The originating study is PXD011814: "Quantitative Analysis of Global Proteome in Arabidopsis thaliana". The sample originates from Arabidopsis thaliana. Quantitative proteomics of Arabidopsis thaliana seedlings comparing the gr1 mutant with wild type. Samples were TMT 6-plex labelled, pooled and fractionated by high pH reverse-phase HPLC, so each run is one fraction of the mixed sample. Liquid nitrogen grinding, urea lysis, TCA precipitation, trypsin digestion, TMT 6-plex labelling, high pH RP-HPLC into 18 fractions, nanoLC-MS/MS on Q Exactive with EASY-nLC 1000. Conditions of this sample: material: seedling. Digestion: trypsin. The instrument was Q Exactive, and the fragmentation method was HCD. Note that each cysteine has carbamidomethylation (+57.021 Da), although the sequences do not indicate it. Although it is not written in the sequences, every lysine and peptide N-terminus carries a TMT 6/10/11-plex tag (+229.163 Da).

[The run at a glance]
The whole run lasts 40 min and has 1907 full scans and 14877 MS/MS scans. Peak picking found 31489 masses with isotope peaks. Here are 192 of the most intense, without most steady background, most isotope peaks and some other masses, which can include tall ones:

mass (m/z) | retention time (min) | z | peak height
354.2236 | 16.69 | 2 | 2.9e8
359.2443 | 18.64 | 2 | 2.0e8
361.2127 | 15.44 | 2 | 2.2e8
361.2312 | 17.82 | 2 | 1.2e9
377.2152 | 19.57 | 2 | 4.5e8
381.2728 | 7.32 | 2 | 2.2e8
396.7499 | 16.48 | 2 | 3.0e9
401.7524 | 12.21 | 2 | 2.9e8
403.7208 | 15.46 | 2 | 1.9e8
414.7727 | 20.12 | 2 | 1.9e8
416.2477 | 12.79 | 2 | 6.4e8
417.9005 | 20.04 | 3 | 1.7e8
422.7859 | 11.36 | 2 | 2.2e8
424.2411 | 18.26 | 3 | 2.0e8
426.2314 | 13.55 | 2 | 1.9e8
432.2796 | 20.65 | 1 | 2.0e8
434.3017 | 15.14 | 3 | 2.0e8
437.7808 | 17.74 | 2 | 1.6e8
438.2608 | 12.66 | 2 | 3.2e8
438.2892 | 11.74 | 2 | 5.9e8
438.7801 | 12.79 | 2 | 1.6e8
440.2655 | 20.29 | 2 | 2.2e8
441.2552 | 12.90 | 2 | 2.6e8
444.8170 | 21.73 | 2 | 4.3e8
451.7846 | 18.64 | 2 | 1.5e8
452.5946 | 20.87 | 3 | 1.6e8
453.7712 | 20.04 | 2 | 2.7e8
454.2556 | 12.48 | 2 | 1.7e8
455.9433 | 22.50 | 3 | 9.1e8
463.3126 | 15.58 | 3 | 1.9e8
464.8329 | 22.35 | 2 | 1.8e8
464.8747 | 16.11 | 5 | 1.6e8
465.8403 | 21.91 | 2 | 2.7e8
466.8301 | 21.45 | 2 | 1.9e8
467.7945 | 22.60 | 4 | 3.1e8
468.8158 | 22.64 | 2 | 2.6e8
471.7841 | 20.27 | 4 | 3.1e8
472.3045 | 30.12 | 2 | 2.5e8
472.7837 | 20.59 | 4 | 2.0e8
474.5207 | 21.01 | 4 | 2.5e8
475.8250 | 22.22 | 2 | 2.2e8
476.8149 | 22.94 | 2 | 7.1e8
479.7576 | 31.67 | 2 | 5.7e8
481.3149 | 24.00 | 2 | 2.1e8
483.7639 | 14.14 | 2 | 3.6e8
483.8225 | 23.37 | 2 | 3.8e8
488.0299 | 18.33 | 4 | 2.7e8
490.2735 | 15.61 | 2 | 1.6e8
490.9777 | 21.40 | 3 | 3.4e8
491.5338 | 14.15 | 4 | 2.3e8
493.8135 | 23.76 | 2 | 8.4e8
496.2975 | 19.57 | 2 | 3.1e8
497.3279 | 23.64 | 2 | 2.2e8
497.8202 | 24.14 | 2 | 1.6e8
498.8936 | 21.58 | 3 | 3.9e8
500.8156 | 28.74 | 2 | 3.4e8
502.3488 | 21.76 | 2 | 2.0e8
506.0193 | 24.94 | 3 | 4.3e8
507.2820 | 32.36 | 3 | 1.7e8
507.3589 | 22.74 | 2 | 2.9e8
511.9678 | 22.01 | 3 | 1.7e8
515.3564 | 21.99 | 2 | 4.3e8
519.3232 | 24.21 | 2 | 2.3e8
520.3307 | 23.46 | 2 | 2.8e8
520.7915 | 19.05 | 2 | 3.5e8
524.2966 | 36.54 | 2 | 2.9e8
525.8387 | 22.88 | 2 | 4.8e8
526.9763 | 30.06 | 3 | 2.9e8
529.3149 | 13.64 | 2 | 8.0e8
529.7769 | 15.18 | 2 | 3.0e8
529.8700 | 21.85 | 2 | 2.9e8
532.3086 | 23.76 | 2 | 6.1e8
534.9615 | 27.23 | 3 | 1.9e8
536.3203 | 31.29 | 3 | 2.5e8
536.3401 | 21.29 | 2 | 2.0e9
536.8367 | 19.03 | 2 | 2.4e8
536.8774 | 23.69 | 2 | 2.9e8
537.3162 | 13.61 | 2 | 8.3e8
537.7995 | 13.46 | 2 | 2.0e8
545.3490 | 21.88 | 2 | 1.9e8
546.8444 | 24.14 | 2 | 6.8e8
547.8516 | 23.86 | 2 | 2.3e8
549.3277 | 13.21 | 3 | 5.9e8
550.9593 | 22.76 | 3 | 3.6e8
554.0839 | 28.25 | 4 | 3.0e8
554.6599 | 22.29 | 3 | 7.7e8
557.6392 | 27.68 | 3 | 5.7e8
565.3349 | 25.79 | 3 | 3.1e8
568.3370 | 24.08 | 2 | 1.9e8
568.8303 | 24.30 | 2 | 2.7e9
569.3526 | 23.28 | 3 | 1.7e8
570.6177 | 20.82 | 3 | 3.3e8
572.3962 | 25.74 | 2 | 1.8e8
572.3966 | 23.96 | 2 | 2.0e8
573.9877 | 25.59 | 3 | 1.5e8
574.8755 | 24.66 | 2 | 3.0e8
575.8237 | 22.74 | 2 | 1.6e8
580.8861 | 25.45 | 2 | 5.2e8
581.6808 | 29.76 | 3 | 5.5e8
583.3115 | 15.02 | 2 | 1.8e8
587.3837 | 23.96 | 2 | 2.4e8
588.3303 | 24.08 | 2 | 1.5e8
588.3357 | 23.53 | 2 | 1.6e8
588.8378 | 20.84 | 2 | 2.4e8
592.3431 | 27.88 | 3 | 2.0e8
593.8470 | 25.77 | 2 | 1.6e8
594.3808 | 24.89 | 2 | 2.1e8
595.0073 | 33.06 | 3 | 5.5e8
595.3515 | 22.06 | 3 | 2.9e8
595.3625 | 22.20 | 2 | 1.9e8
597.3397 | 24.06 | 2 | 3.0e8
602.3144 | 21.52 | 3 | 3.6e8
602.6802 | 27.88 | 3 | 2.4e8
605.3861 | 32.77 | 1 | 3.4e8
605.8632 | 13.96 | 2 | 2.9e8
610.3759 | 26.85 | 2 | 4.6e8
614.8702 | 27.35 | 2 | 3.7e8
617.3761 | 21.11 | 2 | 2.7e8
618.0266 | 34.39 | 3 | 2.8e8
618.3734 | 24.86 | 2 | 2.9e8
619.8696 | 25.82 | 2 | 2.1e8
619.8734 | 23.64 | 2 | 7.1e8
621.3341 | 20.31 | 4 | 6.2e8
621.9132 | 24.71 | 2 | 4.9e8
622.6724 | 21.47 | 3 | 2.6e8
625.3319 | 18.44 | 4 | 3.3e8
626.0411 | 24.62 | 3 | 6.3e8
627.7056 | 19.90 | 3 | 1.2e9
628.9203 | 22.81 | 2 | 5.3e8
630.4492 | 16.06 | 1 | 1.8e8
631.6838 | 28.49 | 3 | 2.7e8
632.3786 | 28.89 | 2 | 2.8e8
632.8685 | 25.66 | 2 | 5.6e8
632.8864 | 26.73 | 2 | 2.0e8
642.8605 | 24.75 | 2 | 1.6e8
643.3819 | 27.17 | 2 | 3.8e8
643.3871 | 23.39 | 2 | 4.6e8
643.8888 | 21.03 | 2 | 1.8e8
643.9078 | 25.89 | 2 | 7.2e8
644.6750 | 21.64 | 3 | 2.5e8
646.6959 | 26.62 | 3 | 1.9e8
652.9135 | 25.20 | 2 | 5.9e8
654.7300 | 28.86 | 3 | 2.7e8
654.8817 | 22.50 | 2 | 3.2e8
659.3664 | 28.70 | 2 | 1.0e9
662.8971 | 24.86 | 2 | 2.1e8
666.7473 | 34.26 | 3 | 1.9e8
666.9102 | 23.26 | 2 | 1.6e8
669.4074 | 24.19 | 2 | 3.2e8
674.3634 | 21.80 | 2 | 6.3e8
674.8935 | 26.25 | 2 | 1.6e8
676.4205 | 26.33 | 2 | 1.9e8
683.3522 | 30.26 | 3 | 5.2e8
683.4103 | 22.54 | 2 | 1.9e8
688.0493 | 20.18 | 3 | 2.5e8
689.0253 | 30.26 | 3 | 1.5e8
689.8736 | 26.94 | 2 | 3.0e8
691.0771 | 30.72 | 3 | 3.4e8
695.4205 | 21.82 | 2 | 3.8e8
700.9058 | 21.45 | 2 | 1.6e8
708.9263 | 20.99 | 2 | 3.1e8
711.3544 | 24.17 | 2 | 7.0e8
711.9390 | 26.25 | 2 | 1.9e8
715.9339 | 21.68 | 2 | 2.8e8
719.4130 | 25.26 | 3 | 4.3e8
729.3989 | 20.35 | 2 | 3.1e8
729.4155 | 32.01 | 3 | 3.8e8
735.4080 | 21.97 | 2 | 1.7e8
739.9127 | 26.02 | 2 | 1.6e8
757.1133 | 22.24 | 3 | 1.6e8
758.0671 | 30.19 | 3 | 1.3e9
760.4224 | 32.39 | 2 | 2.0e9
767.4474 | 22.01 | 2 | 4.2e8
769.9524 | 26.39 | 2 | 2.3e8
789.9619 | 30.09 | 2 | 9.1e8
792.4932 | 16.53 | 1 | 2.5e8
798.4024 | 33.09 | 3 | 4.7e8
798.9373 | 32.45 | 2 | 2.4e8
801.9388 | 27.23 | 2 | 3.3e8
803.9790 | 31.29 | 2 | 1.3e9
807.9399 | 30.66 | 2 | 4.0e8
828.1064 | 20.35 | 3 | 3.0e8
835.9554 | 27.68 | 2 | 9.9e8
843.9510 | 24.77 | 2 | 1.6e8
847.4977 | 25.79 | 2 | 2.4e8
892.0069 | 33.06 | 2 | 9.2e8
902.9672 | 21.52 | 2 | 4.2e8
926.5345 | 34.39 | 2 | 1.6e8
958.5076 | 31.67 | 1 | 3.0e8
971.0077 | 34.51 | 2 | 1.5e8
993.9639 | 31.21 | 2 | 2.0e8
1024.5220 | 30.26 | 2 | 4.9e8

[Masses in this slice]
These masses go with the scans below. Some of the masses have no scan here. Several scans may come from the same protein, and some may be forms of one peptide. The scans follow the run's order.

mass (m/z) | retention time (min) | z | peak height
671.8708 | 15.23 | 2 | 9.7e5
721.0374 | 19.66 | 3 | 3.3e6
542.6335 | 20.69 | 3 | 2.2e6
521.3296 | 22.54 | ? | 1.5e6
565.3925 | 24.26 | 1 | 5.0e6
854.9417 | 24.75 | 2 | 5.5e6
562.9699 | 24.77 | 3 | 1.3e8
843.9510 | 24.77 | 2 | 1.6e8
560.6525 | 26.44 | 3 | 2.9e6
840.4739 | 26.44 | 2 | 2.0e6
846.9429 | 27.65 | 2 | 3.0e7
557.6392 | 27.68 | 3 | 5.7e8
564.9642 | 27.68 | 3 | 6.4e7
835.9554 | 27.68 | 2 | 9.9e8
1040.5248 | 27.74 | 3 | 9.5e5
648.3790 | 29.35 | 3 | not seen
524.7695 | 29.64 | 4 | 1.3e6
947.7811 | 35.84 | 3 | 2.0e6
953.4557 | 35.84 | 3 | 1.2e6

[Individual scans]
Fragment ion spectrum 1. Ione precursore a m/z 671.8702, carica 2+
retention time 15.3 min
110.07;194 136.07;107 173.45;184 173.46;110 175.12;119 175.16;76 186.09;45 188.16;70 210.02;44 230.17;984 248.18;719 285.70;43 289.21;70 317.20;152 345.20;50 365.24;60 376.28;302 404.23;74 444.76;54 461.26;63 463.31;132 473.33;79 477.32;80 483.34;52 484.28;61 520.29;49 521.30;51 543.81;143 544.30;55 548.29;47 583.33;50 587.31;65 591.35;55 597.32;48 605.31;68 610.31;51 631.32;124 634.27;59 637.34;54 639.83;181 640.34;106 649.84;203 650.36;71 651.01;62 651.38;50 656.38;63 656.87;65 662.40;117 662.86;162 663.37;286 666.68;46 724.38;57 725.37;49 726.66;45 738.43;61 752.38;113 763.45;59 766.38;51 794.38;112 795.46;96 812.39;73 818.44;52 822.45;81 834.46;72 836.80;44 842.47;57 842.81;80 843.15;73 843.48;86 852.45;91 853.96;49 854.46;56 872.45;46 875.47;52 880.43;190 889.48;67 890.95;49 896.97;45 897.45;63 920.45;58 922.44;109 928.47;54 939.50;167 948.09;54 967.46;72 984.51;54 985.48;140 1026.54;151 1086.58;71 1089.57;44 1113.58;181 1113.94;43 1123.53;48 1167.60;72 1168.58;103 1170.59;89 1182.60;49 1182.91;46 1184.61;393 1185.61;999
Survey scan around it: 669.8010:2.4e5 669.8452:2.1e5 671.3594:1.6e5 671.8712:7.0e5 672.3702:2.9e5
What it could be:
  SSGSGFQSK (confidence 0.99)
Source protein: Probable xyloglucan endotransglucosylase/hydrolase protein 21 (XTH21, Q9ZV40) (or a close relative)
Fragment annotation: y1 376.28; y2 463.31; y4 738.43; y5 795.46; y7 939.50; y8 1026.54; b1 317.20; b2 404.23; b3 461.26; b4 548.29; b5 605.31; b6 752.38; b7 880.43; b8 967.46; b5-H2O 587.31; a1 289.21; a4 520.29; a6 724.38; precursor-H2O^2 662.86; precursor-NH3^2 663.37; tag ion 230.17

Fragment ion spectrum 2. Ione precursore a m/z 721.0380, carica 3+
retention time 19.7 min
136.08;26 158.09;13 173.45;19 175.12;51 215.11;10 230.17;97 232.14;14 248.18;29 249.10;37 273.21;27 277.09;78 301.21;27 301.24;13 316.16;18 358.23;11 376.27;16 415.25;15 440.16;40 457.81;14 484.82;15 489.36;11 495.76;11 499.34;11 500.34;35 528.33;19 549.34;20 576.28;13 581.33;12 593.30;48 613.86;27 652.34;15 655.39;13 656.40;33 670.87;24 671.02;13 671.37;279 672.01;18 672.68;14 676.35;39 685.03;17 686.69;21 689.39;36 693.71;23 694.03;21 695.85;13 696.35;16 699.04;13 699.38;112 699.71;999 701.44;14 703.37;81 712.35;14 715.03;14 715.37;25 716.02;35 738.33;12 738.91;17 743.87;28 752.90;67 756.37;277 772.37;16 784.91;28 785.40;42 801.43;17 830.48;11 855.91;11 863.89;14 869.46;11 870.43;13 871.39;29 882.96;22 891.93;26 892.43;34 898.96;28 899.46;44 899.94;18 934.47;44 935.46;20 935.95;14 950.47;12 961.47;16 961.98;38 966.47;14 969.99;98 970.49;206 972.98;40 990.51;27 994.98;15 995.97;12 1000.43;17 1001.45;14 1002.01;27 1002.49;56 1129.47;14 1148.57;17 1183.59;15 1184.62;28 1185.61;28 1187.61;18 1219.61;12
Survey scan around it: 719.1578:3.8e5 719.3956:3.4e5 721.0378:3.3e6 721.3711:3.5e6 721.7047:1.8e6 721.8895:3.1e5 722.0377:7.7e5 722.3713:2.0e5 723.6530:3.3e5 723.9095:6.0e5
What it could be:
  AGGLM(ox)KEEDYPYTGR (confidence 0.99)
Source protein: Probable cysteine protease RD19C (RD19C, Q9SUL1)
Fragment annotation: y1 175.12; y2 232.14; y5 593.30; y6 756.37; y7 871.39; y8 1000.43; y9 1129.47; y10^2 743.87; b1 301.21; b2 358.23; b3 415.25; b4 528.33; b7^2 581.33; b9^2 703.37; b10^2 784.91; y1-NH3 158.09; y2-NH3 215.11; y3-NH3 316.16; y5-NH3 576.28; a1 273.21; a4 500.34; precursor-CH4SO^3 699.71; precursor-H2O^3 715.03; precursor-NH3^3 715.37; imm. Y 136.08; tag ion 230.17

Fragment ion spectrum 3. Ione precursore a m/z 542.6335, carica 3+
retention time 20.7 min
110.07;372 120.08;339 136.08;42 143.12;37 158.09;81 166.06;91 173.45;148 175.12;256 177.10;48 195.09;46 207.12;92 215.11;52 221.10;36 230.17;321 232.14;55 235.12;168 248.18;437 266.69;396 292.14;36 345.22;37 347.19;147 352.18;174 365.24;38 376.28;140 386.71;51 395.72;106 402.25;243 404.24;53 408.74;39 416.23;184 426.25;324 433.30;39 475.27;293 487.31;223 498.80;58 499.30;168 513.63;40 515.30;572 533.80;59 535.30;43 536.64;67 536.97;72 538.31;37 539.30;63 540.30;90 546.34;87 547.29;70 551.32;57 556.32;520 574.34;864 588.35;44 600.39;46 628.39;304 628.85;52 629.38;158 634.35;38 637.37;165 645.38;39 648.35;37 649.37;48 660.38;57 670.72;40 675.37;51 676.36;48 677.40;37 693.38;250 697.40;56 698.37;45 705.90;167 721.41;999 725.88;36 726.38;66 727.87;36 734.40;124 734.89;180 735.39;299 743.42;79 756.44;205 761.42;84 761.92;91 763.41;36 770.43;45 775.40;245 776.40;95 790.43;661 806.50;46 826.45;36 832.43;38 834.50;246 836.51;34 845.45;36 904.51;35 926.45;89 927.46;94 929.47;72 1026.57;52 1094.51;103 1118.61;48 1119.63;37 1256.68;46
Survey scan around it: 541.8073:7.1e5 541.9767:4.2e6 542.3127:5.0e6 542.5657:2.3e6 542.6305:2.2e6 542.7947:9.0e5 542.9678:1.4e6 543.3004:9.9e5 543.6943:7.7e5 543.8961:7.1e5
What it could be:
  TSELDGFDKR (confidence 0.95)
Source protein: Phosphatidylinositol 3,4,5-trisphosphate 3-phosphatase and protein-tyrosine-phosphatase PTEN2A (PTEN2A, Q9LT75)
Fragment annotation: y1 175.12; y2^2 266.69; y5^2 426.25; y7^2 540.30; y9^2 648.35; b3 547.29; b4 660.38; b5 775.40; b6 832.43; b8 1094.51; y1-NH3 158.09; imm. F 120.08; tag ion 230.17
Likely interfering peptide: SSAVFIPHGPGAVR (3+), giving y3 345.22; y4 402.25; b2 404.24; b3 475.27; y5 499.30; y6 556.32; b4 574.34; b5 721.41; y8 790.43

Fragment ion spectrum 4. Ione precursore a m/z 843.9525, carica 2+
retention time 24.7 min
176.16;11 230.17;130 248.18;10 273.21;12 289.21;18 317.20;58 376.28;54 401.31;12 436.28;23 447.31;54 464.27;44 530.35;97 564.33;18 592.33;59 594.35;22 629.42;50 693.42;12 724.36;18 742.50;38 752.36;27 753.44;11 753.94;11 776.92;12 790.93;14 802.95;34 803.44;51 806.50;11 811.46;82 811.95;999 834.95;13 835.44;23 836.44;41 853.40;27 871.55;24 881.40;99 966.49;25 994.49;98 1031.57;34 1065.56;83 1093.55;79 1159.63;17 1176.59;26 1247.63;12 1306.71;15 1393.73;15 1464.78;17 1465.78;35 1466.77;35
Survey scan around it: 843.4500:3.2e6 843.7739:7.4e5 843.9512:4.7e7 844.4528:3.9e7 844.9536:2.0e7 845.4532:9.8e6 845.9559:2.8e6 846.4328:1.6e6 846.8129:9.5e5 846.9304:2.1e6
What it could be:
  SFQCELVM(ox)AK (confidence 0.99)
Source protein: Ribulose bisphosphate carboxylase/oxygenase activase, chloroplastic (RCA, P10896)
Fragment annotation: y1 376.28; y2 447.31; y3 594.35; y4 693.42; y5 806.50; b1 317.20; b2 464.27; b3 592.33; b4 752.36; b5 881.40; b6 994.49; b7 1093.55; y3-CH4SO 530.35; y4-CH4SO 629.42; y5-CH4SO 742.50; y6-CH4SO 871.55; y7-CH4SO 1031.57; y8-CH4SO 1159.63; y9-CH4SO 1306.71; b8-CH4SO 1176.59; b9-CH4SO 1247.63; a1 289.21; a2 436.28; a3 564.33; a4 724.36; a5 853.40; a6 966.49; a7 1065.56; precursor-CH4SO^2 811.95; precursor-H2O^2 834.95; precursor-NH3^2 835.44; tag ion 230.17

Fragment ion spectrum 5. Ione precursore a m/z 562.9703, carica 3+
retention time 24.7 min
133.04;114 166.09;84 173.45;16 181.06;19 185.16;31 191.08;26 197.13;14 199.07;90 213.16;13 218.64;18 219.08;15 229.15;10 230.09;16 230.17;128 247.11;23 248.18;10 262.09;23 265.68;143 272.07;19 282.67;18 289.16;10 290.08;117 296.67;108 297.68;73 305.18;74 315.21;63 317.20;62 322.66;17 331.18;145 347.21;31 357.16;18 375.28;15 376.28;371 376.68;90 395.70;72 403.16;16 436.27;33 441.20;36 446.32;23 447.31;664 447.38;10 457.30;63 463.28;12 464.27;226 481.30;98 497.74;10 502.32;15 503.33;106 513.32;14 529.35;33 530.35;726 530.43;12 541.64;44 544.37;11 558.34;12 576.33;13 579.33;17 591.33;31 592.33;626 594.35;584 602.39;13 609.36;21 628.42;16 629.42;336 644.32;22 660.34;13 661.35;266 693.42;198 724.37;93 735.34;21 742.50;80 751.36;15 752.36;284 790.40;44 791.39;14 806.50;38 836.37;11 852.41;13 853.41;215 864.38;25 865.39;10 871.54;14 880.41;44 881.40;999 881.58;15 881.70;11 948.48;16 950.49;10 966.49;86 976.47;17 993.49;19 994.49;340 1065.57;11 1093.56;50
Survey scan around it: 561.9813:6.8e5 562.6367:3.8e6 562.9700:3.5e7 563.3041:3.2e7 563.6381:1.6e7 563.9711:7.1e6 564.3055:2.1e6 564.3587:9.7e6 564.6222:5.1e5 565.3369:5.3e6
Same neutral mass as scan 4, in a different charge state and at about the same time. Recurring here: scan 4's b5, b6, b7, y1, y2, y3, y4 and y5.
What it could be:
  SFQCELVM(ox)AK (confidence 0.99)
Source protein: Ribulose bisphosphate carboxylase/oxygenase activase, chloroplastic (RCA, P10896)
Fragment annotation: y1 376.28; y2 447.31; y3 594.35; y3^2 297.68; y4 693.42; y4^2 347.21; y5 806.50; b1 317.20; b2 464.27; b3 592.33; b4 752.36; b5 881.40; b6 994.49; b7 1093.56; y3-CH4SO 530.35; y3-CH4SO^2 265.68; y3-NH3^2 289.16; y4-CH4SO 629.42; y4-CH4SO^2 315.21; y5-CH4SO 742.50; y6-CH4SO 871.54; b4-NH3 735.34; b5-NH3 864.38; b6-H2O 976.47; a2 436.27; a4 724.37; a5 853.41; a6 966.49; precursor-CH4SO^3 541.64; LV-CO internal 185.16; M(ox)A-CO internal 191.08; LV internal 213.16; M(ox)A internal 219.08; VM(ox) internal 247.11; CE-CO internal 262.09; CE-H2O internal 272.07; CE internal 290.08; CEL internal 403.16; imm. C(cam) 133.04; tag ion 230.17

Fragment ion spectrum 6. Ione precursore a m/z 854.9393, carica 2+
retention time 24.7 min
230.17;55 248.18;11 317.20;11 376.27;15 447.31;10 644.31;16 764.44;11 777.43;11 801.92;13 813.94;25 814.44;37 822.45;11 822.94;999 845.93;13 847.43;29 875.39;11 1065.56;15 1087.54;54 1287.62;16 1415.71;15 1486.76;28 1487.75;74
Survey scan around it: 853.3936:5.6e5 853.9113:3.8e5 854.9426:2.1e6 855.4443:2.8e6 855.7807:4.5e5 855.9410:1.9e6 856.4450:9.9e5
What it could be:
  SFQCELVM(ox)AK, carrying a sodium ion in place of a proton (+21.982 Da) at an undetermined site (confidence 0.40)
Source protein: Ribulose bisphosphate carboxylase/oxygenase activase, chloroplastic (RCA, P10896), if the peptide is right
Fragment annotation: y1 376.27; y2 447.31; b1 317.20; precursor-CH4SO^2 822.94; precursor-H2O^2 845.93; tag ion 230.17

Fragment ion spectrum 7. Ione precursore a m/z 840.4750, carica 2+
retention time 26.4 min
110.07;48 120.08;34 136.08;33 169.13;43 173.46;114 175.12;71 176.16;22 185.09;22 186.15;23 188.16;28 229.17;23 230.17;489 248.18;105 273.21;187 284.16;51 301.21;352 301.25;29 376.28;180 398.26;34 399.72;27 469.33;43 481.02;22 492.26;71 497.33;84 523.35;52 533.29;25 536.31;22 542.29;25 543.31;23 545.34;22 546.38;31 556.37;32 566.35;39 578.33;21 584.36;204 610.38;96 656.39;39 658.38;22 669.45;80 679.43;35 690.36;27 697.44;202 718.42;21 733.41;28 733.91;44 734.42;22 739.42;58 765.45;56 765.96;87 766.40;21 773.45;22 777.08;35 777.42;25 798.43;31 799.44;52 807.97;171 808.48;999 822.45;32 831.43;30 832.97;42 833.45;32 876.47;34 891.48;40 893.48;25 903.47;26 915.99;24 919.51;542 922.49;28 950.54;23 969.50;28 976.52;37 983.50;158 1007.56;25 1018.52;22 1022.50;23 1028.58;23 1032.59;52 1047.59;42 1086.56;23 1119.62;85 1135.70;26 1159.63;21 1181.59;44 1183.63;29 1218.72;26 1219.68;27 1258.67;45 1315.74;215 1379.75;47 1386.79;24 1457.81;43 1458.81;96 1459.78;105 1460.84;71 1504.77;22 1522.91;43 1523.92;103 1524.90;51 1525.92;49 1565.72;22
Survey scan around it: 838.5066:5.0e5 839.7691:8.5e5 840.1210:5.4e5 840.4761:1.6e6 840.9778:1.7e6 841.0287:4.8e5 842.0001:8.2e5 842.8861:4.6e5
What it could be:
  APVSLPM(ox)ESFK (confidence 0.99)
Source protein: Aminoaldehyde dehydrogenase ALDH10A8, chloroplastic (ALDH10A8, Q9S795)
Fragment annotation: y1 376.28; y2 523.35; y3 610.38; y4 739.42; y6 983.50; y6^2 492.26; y8 1183.63; y10 1379.75; b1 301.21; b2 398.26; b3 497.33; b4 584.36; b5 697.44; y6-CH4SO 919.51; y7-CH4SO 1032.59; y8-CH4SO 1119.62; y10-CH4SO 1315.74; b4-H2O 566.35; b5-H2O 679.43; a1 273.21; a3 469.33; a4 556.37; a5 669.45; precursor-CH4SO^2 808.48; PVS internal 284.16; imm. F 120.08; tag ion 230.17

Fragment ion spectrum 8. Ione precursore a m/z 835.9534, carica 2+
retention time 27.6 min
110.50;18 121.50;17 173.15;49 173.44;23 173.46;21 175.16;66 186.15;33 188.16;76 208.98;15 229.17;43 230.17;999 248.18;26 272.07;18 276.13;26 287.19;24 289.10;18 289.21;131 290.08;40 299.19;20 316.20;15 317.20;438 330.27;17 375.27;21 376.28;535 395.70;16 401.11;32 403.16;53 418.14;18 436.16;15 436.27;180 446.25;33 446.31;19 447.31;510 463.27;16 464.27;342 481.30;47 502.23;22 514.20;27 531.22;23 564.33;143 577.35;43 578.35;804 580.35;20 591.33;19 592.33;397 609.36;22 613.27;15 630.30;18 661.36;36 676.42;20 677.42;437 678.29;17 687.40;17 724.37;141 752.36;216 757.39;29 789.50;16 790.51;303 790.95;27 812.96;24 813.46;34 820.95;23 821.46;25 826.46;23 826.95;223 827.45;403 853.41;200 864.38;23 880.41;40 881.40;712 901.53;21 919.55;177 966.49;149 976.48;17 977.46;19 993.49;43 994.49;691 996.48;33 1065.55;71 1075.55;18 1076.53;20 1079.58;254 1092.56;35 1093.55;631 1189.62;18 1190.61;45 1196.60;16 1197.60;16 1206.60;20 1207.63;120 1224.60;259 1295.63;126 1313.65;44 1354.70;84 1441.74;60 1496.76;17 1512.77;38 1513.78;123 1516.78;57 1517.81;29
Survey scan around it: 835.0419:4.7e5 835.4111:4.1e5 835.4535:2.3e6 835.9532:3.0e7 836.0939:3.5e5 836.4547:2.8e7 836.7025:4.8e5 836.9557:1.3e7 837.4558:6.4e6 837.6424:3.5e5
Compared with scan 5, the neutral mass is about 16.00 Da lighter. The peaks in common include that scan's b2, b3, b4, b5, b6, b7, y1 and y2. Shifted by that mass: scan 5's y3 to 578.35, y4 to 677.42, y5 to 790.51.
What it could be:
  SFQCELVMAK (confidence 0.99)
Source protein: Ribulose bisphosphate carboxylase/oxygenase activase, chloroplastic (RCA, P10896)
Fragment annotation: y1 376.28; y2 447.31; y3 578.35; y4 677.42; y5 790.51; y6 919.55; y7 1079.58; y8 1207.63; y9 1354.70; b1 317.20; b2 464.27; b3 592.33; b4 752.36; b5 881.40; b6 994.49; b7 1093.55; b8 1224.60; b9 1295.63; y6-H2O 901.53; y8-H2O 1189.62; y8-NH3 1190.61; b5-NH3 864.38; b6-H2O 976.48; b6-NH3 977.46; b7-H2O 1075.55; b7-NH3 1076.53; a1 289.21; a2 436.27; a3 564.33; a4 724.37; a5 853.41; a6 966.49; a7 1065.55; a8 1196.60; precursor-H2O^2 826.95; precursor-NH3^2 827.45; CE-H2O internal 272.07; FQ internal 276.13; QC internal 289.10; CE internal 290.08; CEL internal 403.16; QCE internal 418.14; FQC internal 436.16; CELV internal 502.23; QCEL internal 531.22; tag ion 230.17; a8+i 1197.60

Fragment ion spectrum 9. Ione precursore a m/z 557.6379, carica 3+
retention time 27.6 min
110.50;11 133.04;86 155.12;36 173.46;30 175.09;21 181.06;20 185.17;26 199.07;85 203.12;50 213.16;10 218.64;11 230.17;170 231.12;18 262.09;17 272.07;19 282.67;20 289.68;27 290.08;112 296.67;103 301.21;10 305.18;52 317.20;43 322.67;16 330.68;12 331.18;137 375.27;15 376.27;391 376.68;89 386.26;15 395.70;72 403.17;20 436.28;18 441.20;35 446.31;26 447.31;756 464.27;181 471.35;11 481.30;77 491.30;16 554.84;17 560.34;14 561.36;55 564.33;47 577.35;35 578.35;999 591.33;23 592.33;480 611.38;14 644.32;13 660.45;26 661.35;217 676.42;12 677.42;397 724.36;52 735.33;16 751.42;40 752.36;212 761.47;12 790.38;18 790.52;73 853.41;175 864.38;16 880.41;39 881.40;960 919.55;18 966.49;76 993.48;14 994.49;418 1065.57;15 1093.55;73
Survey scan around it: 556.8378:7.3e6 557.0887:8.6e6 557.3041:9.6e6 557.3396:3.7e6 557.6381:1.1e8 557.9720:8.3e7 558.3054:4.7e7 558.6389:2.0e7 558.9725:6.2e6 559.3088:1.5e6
The same neutral mass as scan 8, in a different charge state and at about the same time. The peaks in common include that scan's b5, b6, b7, y1, y2, y3, y4 and y6.
What it could be:
  SFQCELVMAK (confidence 0.99)
Source protein: Ribulose bisphosphate carboxylase/oxygenase activase, chloroplastic (RCA, P10896)
Fragment annotation: y1 376.27; y2 447.31; y3 578.35; y3^2 289.68; y4 677.42; y6 919.55; b1 317.20; b2 464.27; b3 592.33; b4 752.36; b5 881.40; b6 994.49; b7 1093.55; y3-H2O 560.34; b4-NH3 735.33; b5-NH3 864.38; a2 436.28; a3 564.33; a4 724.36; a5 853.41; a6 966.49; LV-CO internal 185.17; VM-CO internal 203.12; LV internal 213.16; VM internal 231.12; CE-CO internal 262.09; CE-H2O internal 272.07; CE internal 290.08; CEL internal 403.17; imm. C(cam) 133.04; tag ion 230.17

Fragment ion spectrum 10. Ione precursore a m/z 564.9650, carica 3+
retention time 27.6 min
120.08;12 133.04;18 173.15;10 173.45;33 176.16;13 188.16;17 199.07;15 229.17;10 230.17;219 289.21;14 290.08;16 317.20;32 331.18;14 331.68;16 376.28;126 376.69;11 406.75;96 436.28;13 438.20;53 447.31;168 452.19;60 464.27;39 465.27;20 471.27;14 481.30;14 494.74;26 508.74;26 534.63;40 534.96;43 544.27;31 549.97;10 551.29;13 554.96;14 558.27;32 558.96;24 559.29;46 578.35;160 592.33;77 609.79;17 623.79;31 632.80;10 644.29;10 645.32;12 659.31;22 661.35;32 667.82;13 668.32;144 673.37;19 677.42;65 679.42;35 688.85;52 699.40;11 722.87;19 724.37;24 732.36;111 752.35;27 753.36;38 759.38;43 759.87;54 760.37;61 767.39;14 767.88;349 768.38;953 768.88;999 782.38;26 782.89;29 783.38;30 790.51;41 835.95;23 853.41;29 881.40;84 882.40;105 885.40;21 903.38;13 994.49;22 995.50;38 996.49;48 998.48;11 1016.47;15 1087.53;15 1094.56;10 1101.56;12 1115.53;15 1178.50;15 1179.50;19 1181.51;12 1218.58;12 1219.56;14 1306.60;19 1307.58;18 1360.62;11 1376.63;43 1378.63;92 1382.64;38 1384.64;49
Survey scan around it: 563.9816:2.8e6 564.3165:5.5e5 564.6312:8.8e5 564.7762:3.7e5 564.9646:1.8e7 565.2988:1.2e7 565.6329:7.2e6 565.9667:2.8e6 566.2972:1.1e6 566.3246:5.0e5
Against scan 8, this peptide measures about 21.98 Da heavier. Shared peaks include scan 8's b1, b2, b3, b4, y1, y2, y3 and y4. Shifted by that mass: that scan's b5 to 903.38, b6 to 1016.47, b7 to 1115.53, y7 to 1101.56.
What it could be:
  SFQCELVMAK plus a sodium ion in place of a proton (+21.982 Da), site not determined (confidence 0.90)
Source protein: Ribulose bisphosphate carboxylase/oxygenase activase, chloroplastic (RCA, P10896)
Fragment annotation: y1 376.28; y2 447.31; y3 578.35; y4 677.42; y6^2 471.27; y7 1101.56; y7^2 551.29; y9^2 688.85; b1 317.20; b2 464.27; b3 592.33; b4 752.35; b5 903.38; b6 1016.47; b7 1115.53; a1 289.21; a2 436.28; a4 724.37; precursor-H2O^3 558.96; precursor-NH3^3 559.29; imm. F 120.08; imm. C(cam) 133.04; tag ion 230.17

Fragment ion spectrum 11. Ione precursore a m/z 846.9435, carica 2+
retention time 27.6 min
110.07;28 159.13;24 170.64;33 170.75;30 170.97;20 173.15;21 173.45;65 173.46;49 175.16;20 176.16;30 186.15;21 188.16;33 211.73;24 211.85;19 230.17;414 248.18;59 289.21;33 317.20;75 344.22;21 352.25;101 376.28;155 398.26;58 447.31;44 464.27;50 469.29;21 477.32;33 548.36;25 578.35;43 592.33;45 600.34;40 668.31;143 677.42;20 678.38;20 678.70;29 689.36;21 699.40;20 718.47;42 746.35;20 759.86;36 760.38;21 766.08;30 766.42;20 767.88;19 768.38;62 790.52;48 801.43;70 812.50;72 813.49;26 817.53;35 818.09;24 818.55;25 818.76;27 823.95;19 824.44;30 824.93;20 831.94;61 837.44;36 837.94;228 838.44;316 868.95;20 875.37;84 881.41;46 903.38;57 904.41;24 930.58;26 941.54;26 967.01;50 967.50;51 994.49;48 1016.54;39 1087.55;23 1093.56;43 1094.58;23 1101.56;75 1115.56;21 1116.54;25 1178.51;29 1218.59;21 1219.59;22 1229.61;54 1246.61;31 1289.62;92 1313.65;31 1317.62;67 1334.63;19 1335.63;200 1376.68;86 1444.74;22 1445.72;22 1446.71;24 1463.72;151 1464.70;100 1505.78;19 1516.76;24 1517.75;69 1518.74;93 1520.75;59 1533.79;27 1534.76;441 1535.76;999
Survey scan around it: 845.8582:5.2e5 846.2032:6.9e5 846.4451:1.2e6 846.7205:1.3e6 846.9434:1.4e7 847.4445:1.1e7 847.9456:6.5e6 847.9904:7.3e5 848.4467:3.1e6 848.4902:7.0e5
The same neutral mass and time as scan 10, whose b2, b3, b5, b7, y2, y3, y4 and y7 recur. So this is probably the same peptide, though this scan can't settle it alone.
What it could be: none found

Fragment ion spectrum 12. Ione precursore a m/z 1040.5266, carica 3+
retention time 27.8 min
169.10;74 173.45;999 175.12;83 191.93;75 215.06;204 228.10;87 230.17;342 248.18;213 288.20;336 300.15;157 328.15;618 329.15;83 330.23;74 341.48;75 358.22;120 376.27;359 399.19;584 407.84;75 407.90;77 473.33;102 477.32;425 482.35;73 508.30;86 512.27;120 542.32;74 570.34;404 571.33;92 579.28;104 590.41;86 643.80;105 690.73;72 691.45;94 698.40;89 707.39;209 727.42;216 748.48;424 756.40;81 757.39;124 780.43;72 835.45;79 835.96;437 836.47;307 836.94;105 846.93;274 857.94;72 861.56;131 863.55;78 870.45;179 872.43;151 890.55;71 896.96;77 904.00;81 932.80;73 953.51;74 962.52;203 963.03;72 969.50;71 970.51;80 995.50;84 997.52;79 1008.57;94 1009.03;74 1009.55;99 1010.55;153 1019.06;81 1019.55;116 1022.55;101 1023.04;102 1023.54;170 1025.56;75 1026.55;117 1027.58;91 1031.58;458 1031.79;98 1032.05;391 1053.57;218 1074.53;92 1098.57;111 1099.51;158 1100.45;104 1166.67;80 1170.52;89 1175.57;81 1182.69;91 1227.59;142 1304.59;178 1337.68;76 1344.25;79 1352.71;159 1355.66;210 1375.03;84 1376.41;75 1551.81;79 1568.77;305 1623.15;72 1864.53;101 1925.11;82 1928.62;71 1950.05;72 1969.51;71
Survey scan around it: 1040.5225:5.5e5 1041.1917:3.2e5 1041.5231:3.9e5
What it could be:
  SPQTNDTTTEGTSSATESSFIGTITK (confidence 0.90)
Source protein: Phosphatidylinositol 3,4,5-trisphosphate 3-phosphatase and protein-tyrosine-phosphatase PTEN2A (PTEN2A, Q9LT75)
Fragment annotation: y1 376.27; y2 477.32; y3 590.41; y4 691.45; y5 748.48; y6 861.56; y9 1182.69; y18^2 1023.54; b3 542.32; b6 872.43; b8 1074.53; b9 1175.57; b10 1304.59; tag ion 230.17

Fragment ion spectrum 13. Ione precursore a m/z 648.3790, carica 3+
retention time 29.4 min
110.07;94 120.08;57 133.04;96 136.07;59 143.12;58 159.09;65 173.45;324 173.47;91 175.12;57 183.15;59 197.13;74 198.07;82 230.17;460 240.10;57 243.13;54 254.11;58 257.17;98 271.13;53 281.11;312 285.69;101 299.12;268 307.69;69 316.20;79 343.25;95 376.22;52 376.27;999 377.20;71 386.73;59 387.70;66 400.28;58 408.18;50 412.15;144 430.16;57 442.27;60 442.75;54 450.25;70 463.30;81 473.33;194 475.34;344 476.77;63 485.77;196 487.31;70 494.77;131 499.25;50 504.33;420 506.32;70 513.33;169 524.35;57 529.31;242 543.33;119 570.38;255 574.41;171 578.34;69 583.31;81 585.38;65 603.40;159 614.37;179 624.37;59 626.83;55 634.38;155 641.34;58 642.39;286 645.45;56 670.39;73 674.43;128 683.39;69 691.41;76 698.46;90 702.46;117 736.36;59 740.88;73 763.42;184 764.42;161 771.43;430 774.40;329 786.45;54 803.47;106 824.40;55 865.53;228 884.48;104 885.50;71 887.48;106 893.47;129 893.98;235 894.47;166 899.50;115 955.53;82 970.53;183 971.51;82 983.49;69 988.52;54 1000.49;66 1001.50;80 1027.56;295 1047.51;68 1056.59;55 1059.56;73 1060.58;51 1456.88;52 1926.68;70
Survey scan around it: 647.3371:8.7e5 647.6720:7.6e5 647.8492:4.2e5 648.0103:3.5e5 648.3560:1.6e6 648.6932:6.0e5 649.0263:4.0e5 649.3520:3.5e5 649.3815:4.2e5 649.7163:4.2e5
What it could be:
  AVELEQAGLEAVQK (confidence 0.99)
Source protein: Putative WEB family protein At1g65010, chloroplastic (At1g65010, F4I8B9)
Fragment annotation: y1 376.27; y2 504.33; y3 603.40; y4 674.43; y5 803.47; y7^2 487.31; b2 400.28; b3 529.31; b4 642.39; b5 771.43; b6 899.50; b7 970.53; b8 1027.56; y5-NH3 786.45; y9-NH3^2 578.34; y12-H2O^2 763.42; tag ion 230.17

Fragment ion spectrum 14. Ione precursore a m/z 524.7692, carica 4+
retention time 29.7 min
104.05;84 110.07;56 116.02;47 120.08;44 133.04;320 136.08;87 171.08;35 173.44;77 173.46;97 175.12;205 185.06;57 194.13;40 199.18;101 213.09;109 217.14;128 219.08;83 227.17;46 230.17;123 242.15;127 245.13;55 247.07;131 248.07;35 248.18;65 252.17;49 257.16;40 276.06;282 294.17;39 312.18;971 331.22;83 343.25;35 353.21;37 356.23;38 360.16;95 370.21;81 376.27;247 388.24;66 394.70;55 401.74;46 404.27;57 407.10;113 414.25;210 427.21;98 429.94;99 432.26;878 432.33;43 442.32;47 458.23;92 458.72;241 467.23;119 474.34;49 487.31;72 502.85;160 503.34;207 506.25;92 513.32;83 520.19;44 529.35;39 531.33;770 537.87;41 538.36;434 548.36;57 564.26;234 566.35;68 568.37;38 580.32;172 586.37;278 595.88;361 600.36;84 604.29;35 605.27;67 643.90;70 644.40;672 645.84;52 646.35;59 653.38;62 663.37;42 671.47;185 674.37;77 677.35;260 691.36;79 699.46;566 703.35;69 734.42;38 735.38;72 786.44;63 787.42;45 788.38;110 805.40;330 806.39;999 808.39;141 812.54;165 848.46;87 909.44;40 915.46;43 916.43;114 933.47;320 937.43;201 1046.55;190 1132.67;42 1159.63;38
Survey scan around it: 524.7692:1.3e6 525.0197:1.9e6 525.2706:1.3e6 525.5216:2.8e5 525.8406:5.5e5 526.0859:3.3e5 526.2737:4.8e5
What it could be:
  TTVCDMIIQQLHDHR (confidence 0.99)
Source protein: Uridine/cytidine kinase UKL1, chloroplastic (UKL2, Q9LK34) (or a close relative)
Fragment annotation: y1 175.12; y2 312.18; y3 427.21; y4 564.26; y5 677.35; y6 805.40; y7 933.47; y7^2 467.23; y8 1046.55; y9 1159.63; y9^2 580.32; y10^2 645.84; y11^2 703.35; b1 331.22; b2 432.26; b3 531.33; b4 691.36; b5 806.39; b6 937.43; y2-H2O 294.17; y6-NH3^2 394.70; y7-H2O 915.46; y7-NH3 916.43; y7-H2O^2 458.23; y7-NH3^2 458.72; b2-H2O 414.25; b3-H2O 513.32; b5-H2O 788.38; a2 404.27; a3 503.34; a4 663.37; a6 909.44; II-CO internal 199.18; MI-CO internal 217.14; DM-CO internal 219.08; II internal 227.17; IQ internal 242.15; MI internal 245.13; DM internal 247.07; CD internal 276.06; DMI internal 360.16; IQQ internal 370.21; CDM internal 407.10; CDMI internal 520.19; imm. M 104.05; imm. H 110.07; imm. C(cam) 133.04; tag ion 230.17

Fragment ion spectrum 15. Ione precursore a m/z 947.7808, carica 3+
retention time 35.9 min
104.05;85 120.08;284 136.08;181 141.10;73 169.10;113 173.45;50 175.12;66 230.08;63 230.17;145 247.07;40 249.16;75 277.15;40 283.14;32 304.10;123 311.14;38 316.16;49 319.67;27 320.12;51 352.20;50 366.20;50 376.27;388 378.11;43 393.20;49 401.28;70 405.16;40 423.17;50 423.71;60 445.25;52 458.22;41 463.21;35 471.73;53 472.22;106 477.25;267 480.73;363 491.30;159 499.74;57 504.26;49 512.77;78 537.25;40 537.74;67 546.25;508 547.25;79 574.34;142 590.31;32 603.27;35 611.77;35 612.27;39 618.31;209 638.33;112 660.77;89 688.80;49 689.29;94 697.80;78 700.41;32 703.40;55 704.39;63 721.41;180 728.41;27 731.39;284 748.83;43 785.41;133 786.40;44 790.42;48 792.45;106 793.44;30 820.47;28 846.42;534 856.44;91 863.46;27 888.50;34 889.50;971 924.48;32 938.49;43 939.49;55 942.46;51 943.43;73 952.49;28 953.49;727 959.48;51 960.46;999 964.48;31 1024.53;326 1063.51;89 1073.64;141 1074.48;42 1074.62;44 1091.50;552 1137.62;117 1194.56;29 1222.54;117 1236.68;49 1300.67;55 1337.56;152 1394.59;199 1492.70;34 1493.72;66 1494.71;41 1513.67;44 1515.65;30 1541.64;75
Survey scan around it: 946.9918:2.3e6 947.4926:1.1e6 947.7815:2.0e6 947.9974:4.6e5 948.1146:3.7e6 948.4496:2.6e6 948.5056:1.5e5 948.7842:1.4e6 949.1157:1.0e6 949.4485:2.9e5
What it could be:
  Q(-nh3)YNLDNMMDGFYIAPAFM(ox)DK (confidence 0.70)
Source protein: Ribulose bisphosphate carboxylase/oxygenase activase, chloroplastic (RCA, P10896), if the peptide is right
Fragment annotation: y1 376.27; y2 491.30; y3 638.33; y3^2 319.67; y4 785.41; y4^2 393.20; y5 856.44; y6 953.49; y6^2 477.25; y7 1024.53; y7^2 512.77; y8 1137.62; y9 1300.67; b2 504.26; b3 618.31; b4 731.39; b5 846.42; b6 960.46; b7 1091.50; b8 1222.54; b9 1337.56; b10 1394.59; b11 1541.64; y3-CH4SO 574.34; y4-CH4SO 721.41; y5-CH4SO 792.45; y6-CH4SO 889.50; y6-CH4SO^2 445.25; y9-CH4SO 1236.68; b6-NH3 943.43; b7-NH3 1074.48; a3 590.31; a4 703.40; a11 1513.67; AP-CO internal 141.10; AP internal 169.10; DN internal 230.08; MD internal 247.07; YI-CO internal 249.16; YI internal 277.15; FY-CO internal 283.14; MDG internal 304.10; FY internal 311.14; PAF internal 316.16; DGF internal 320.12; MMD internal 378.11; imm. M 104.05; imm. F 120.08; imm. Y 136.08; tag ion 230.17

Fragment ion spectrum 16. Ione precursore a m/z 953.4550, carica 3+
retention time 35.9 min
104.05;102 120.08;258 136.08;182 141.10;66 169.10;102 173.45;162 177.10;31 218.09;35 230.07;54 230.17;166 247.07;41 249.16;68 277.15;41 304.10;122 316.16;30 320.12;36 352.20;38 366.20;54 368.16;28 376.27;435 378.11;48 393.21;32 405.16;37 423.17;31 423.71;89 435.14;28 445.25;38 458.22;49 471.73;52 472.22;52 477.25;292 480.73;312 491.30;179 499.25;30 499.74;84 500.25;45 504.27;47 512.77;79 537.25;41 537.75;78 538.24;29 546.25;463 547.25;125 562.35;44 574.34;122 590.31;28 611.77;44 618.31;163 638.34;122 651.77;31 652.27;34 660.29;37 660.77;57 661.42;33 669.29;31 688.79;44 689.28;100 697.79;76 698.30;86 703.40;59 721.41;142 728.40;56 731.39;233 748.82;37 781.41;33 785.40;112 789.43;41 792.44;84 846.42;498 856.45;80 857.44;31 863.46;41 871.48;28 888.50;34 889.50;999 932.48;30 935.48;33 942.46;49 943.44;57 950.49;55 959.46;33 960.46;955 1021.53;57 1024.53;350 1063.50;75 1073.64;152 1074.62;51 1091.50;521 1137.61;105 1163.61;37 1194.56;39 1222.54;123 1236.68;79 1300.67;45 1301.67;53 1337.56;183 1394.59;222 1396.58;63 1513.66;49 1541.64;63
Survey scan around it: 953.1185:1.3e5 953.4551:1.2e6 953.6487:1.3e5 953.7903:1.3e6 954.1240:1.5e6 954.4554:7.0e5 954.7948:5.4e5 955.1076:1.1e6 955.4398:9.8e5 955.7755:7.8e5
What it could be:
  QYNLDNMMDGFYIAPAFM(ox)DK (confidence 0.99)
Source protein: Ribulose bisphosphate carboxylase/oxygenase activase, chloroplastic (RCA, P10896)
Fragment annotation: y1 376.27; y2 491.30; y3 638.34; y4 785.40; y4^2 393.21; y5 856.45; y6^2 477.25; y7 1024.53; y7^2 512.77; y8 1137.61; y9 1300.67; y3-CH4SO 574.34; y4-CH4SO 721.41; y5-CH4SO 792.44; y6-CH4SO 889.50; y6-H2O 935.48; y6-CH4SO^2 445.25; y9-CH4SO 1236.68; b2-NH3 504.27; b3-NH3 618.31; b4-NH3 731.39; b5-NH3 846.42; b6-H2O 959.46; b6-NH3 960.46; b7-NH3 1091.50; b8-NH3 1222.54; b9-NH3 1337.56; b10-NH3 1394.59; b11-NH3 1541.64; AP-CO internal 141.10; AP internal 169.10; DN internal 230.07; MD internal 247.07; YI-CO internal 249.16; YI internal 277.15; MDG internal 304.10; DGF internal 320.12; GFY internal 368.16; MMD internal 378.11; MMDG internal 435.14; imm. M 104.05; imm. F 120.08; imm. Y 136.08; tag ion 230.17; y9+i 1301.67

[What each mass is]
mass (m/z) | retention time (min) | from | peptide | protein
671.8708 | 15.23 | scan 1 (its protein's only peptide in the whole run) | SSGSGFQSK | XTH21 (or a close relative) (rests on one peptide)
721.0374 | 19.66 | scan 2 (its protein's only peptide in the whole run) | AGGLM(ox)KEEDYPYTGR | RD19C (rests on one peptide)
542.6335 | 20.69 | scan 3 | TSELDGFDKR | PTEN2A
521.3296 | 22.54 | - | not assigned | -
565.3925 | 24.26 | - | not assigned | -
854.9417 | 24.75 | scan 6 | SFQCELVM(ox)AK with a sodium ion in place of a proton (+21.982 Da); the site is not settled (only a guess) | RCA, if the peptide is right
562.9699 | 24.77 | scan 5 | SFQCELVM(ox)AK | RCA
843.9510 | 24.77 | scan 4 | SFQCELVM(ox)AK | RCA
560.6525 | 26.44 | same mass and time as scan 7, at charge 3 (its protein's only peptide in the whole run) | APVSLPM(ox)ESFK | ALDH10A8 (rests on one peptide)
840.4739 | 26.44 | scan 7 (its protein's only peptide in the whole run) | APVSLPM(ox)ESFK | ALDH10A8 (rests on one peptide)
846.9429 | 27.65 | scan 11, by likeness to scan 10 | SFQCELVMAK plus a sodium ion in place of a proton (+21.982 Da), site not determined | RCA
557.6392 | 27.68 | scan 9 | SFQCELVMAK | RCA
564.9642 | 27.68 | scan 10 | SFQCELVMAK and a sodium ion in place of a proton (+21.982 Da), position not fixed by the fragments | RCA
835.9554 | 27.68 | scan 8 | SFQCELVMAK | RCA
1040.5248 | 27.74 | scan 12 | SPQTNDTTTEGTSSATESSFIGTITK | PTEN2A
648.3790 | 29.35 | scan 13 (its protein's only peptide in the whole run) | AVELEQAGLEAVQK | At1g65010 (rests on one peptide)
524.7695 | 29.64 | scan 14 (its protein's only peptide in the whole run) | TTVCDMIIQQLHDHR | UKL2 (or a close relative) (rests on one peptide)
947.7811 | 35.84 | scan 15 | Q(-nh3)YNLDNMMDGFYIAPAFM(ox)DK (uncertain) | RCA, if the peptide is right
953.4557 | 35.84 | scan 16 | QYNLDNMMDGFYIAPAFM(ox)DK | RCA

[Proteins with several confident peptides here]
- Scans 3 and 12: 2 peptides of Phosphatidylinositol 3,4,5-trisphosphate 3-phosphatase and protein-tyrosine-phosphatase PTEN2A (PTEN2A, Q9LT75). These scans cover residues 94-119 and 433-442 of its 611 residues.
- Scans 4, 5, 8, 9, 10 and 16: 2 peptides of Ribulose bisphosphate carboxylase/oxygenase activase, chloroplastic (RCA, P10896). These scans cover residues 121-140 and 172-181 of its 474 residues. Scans 6 and 15 may belong here too.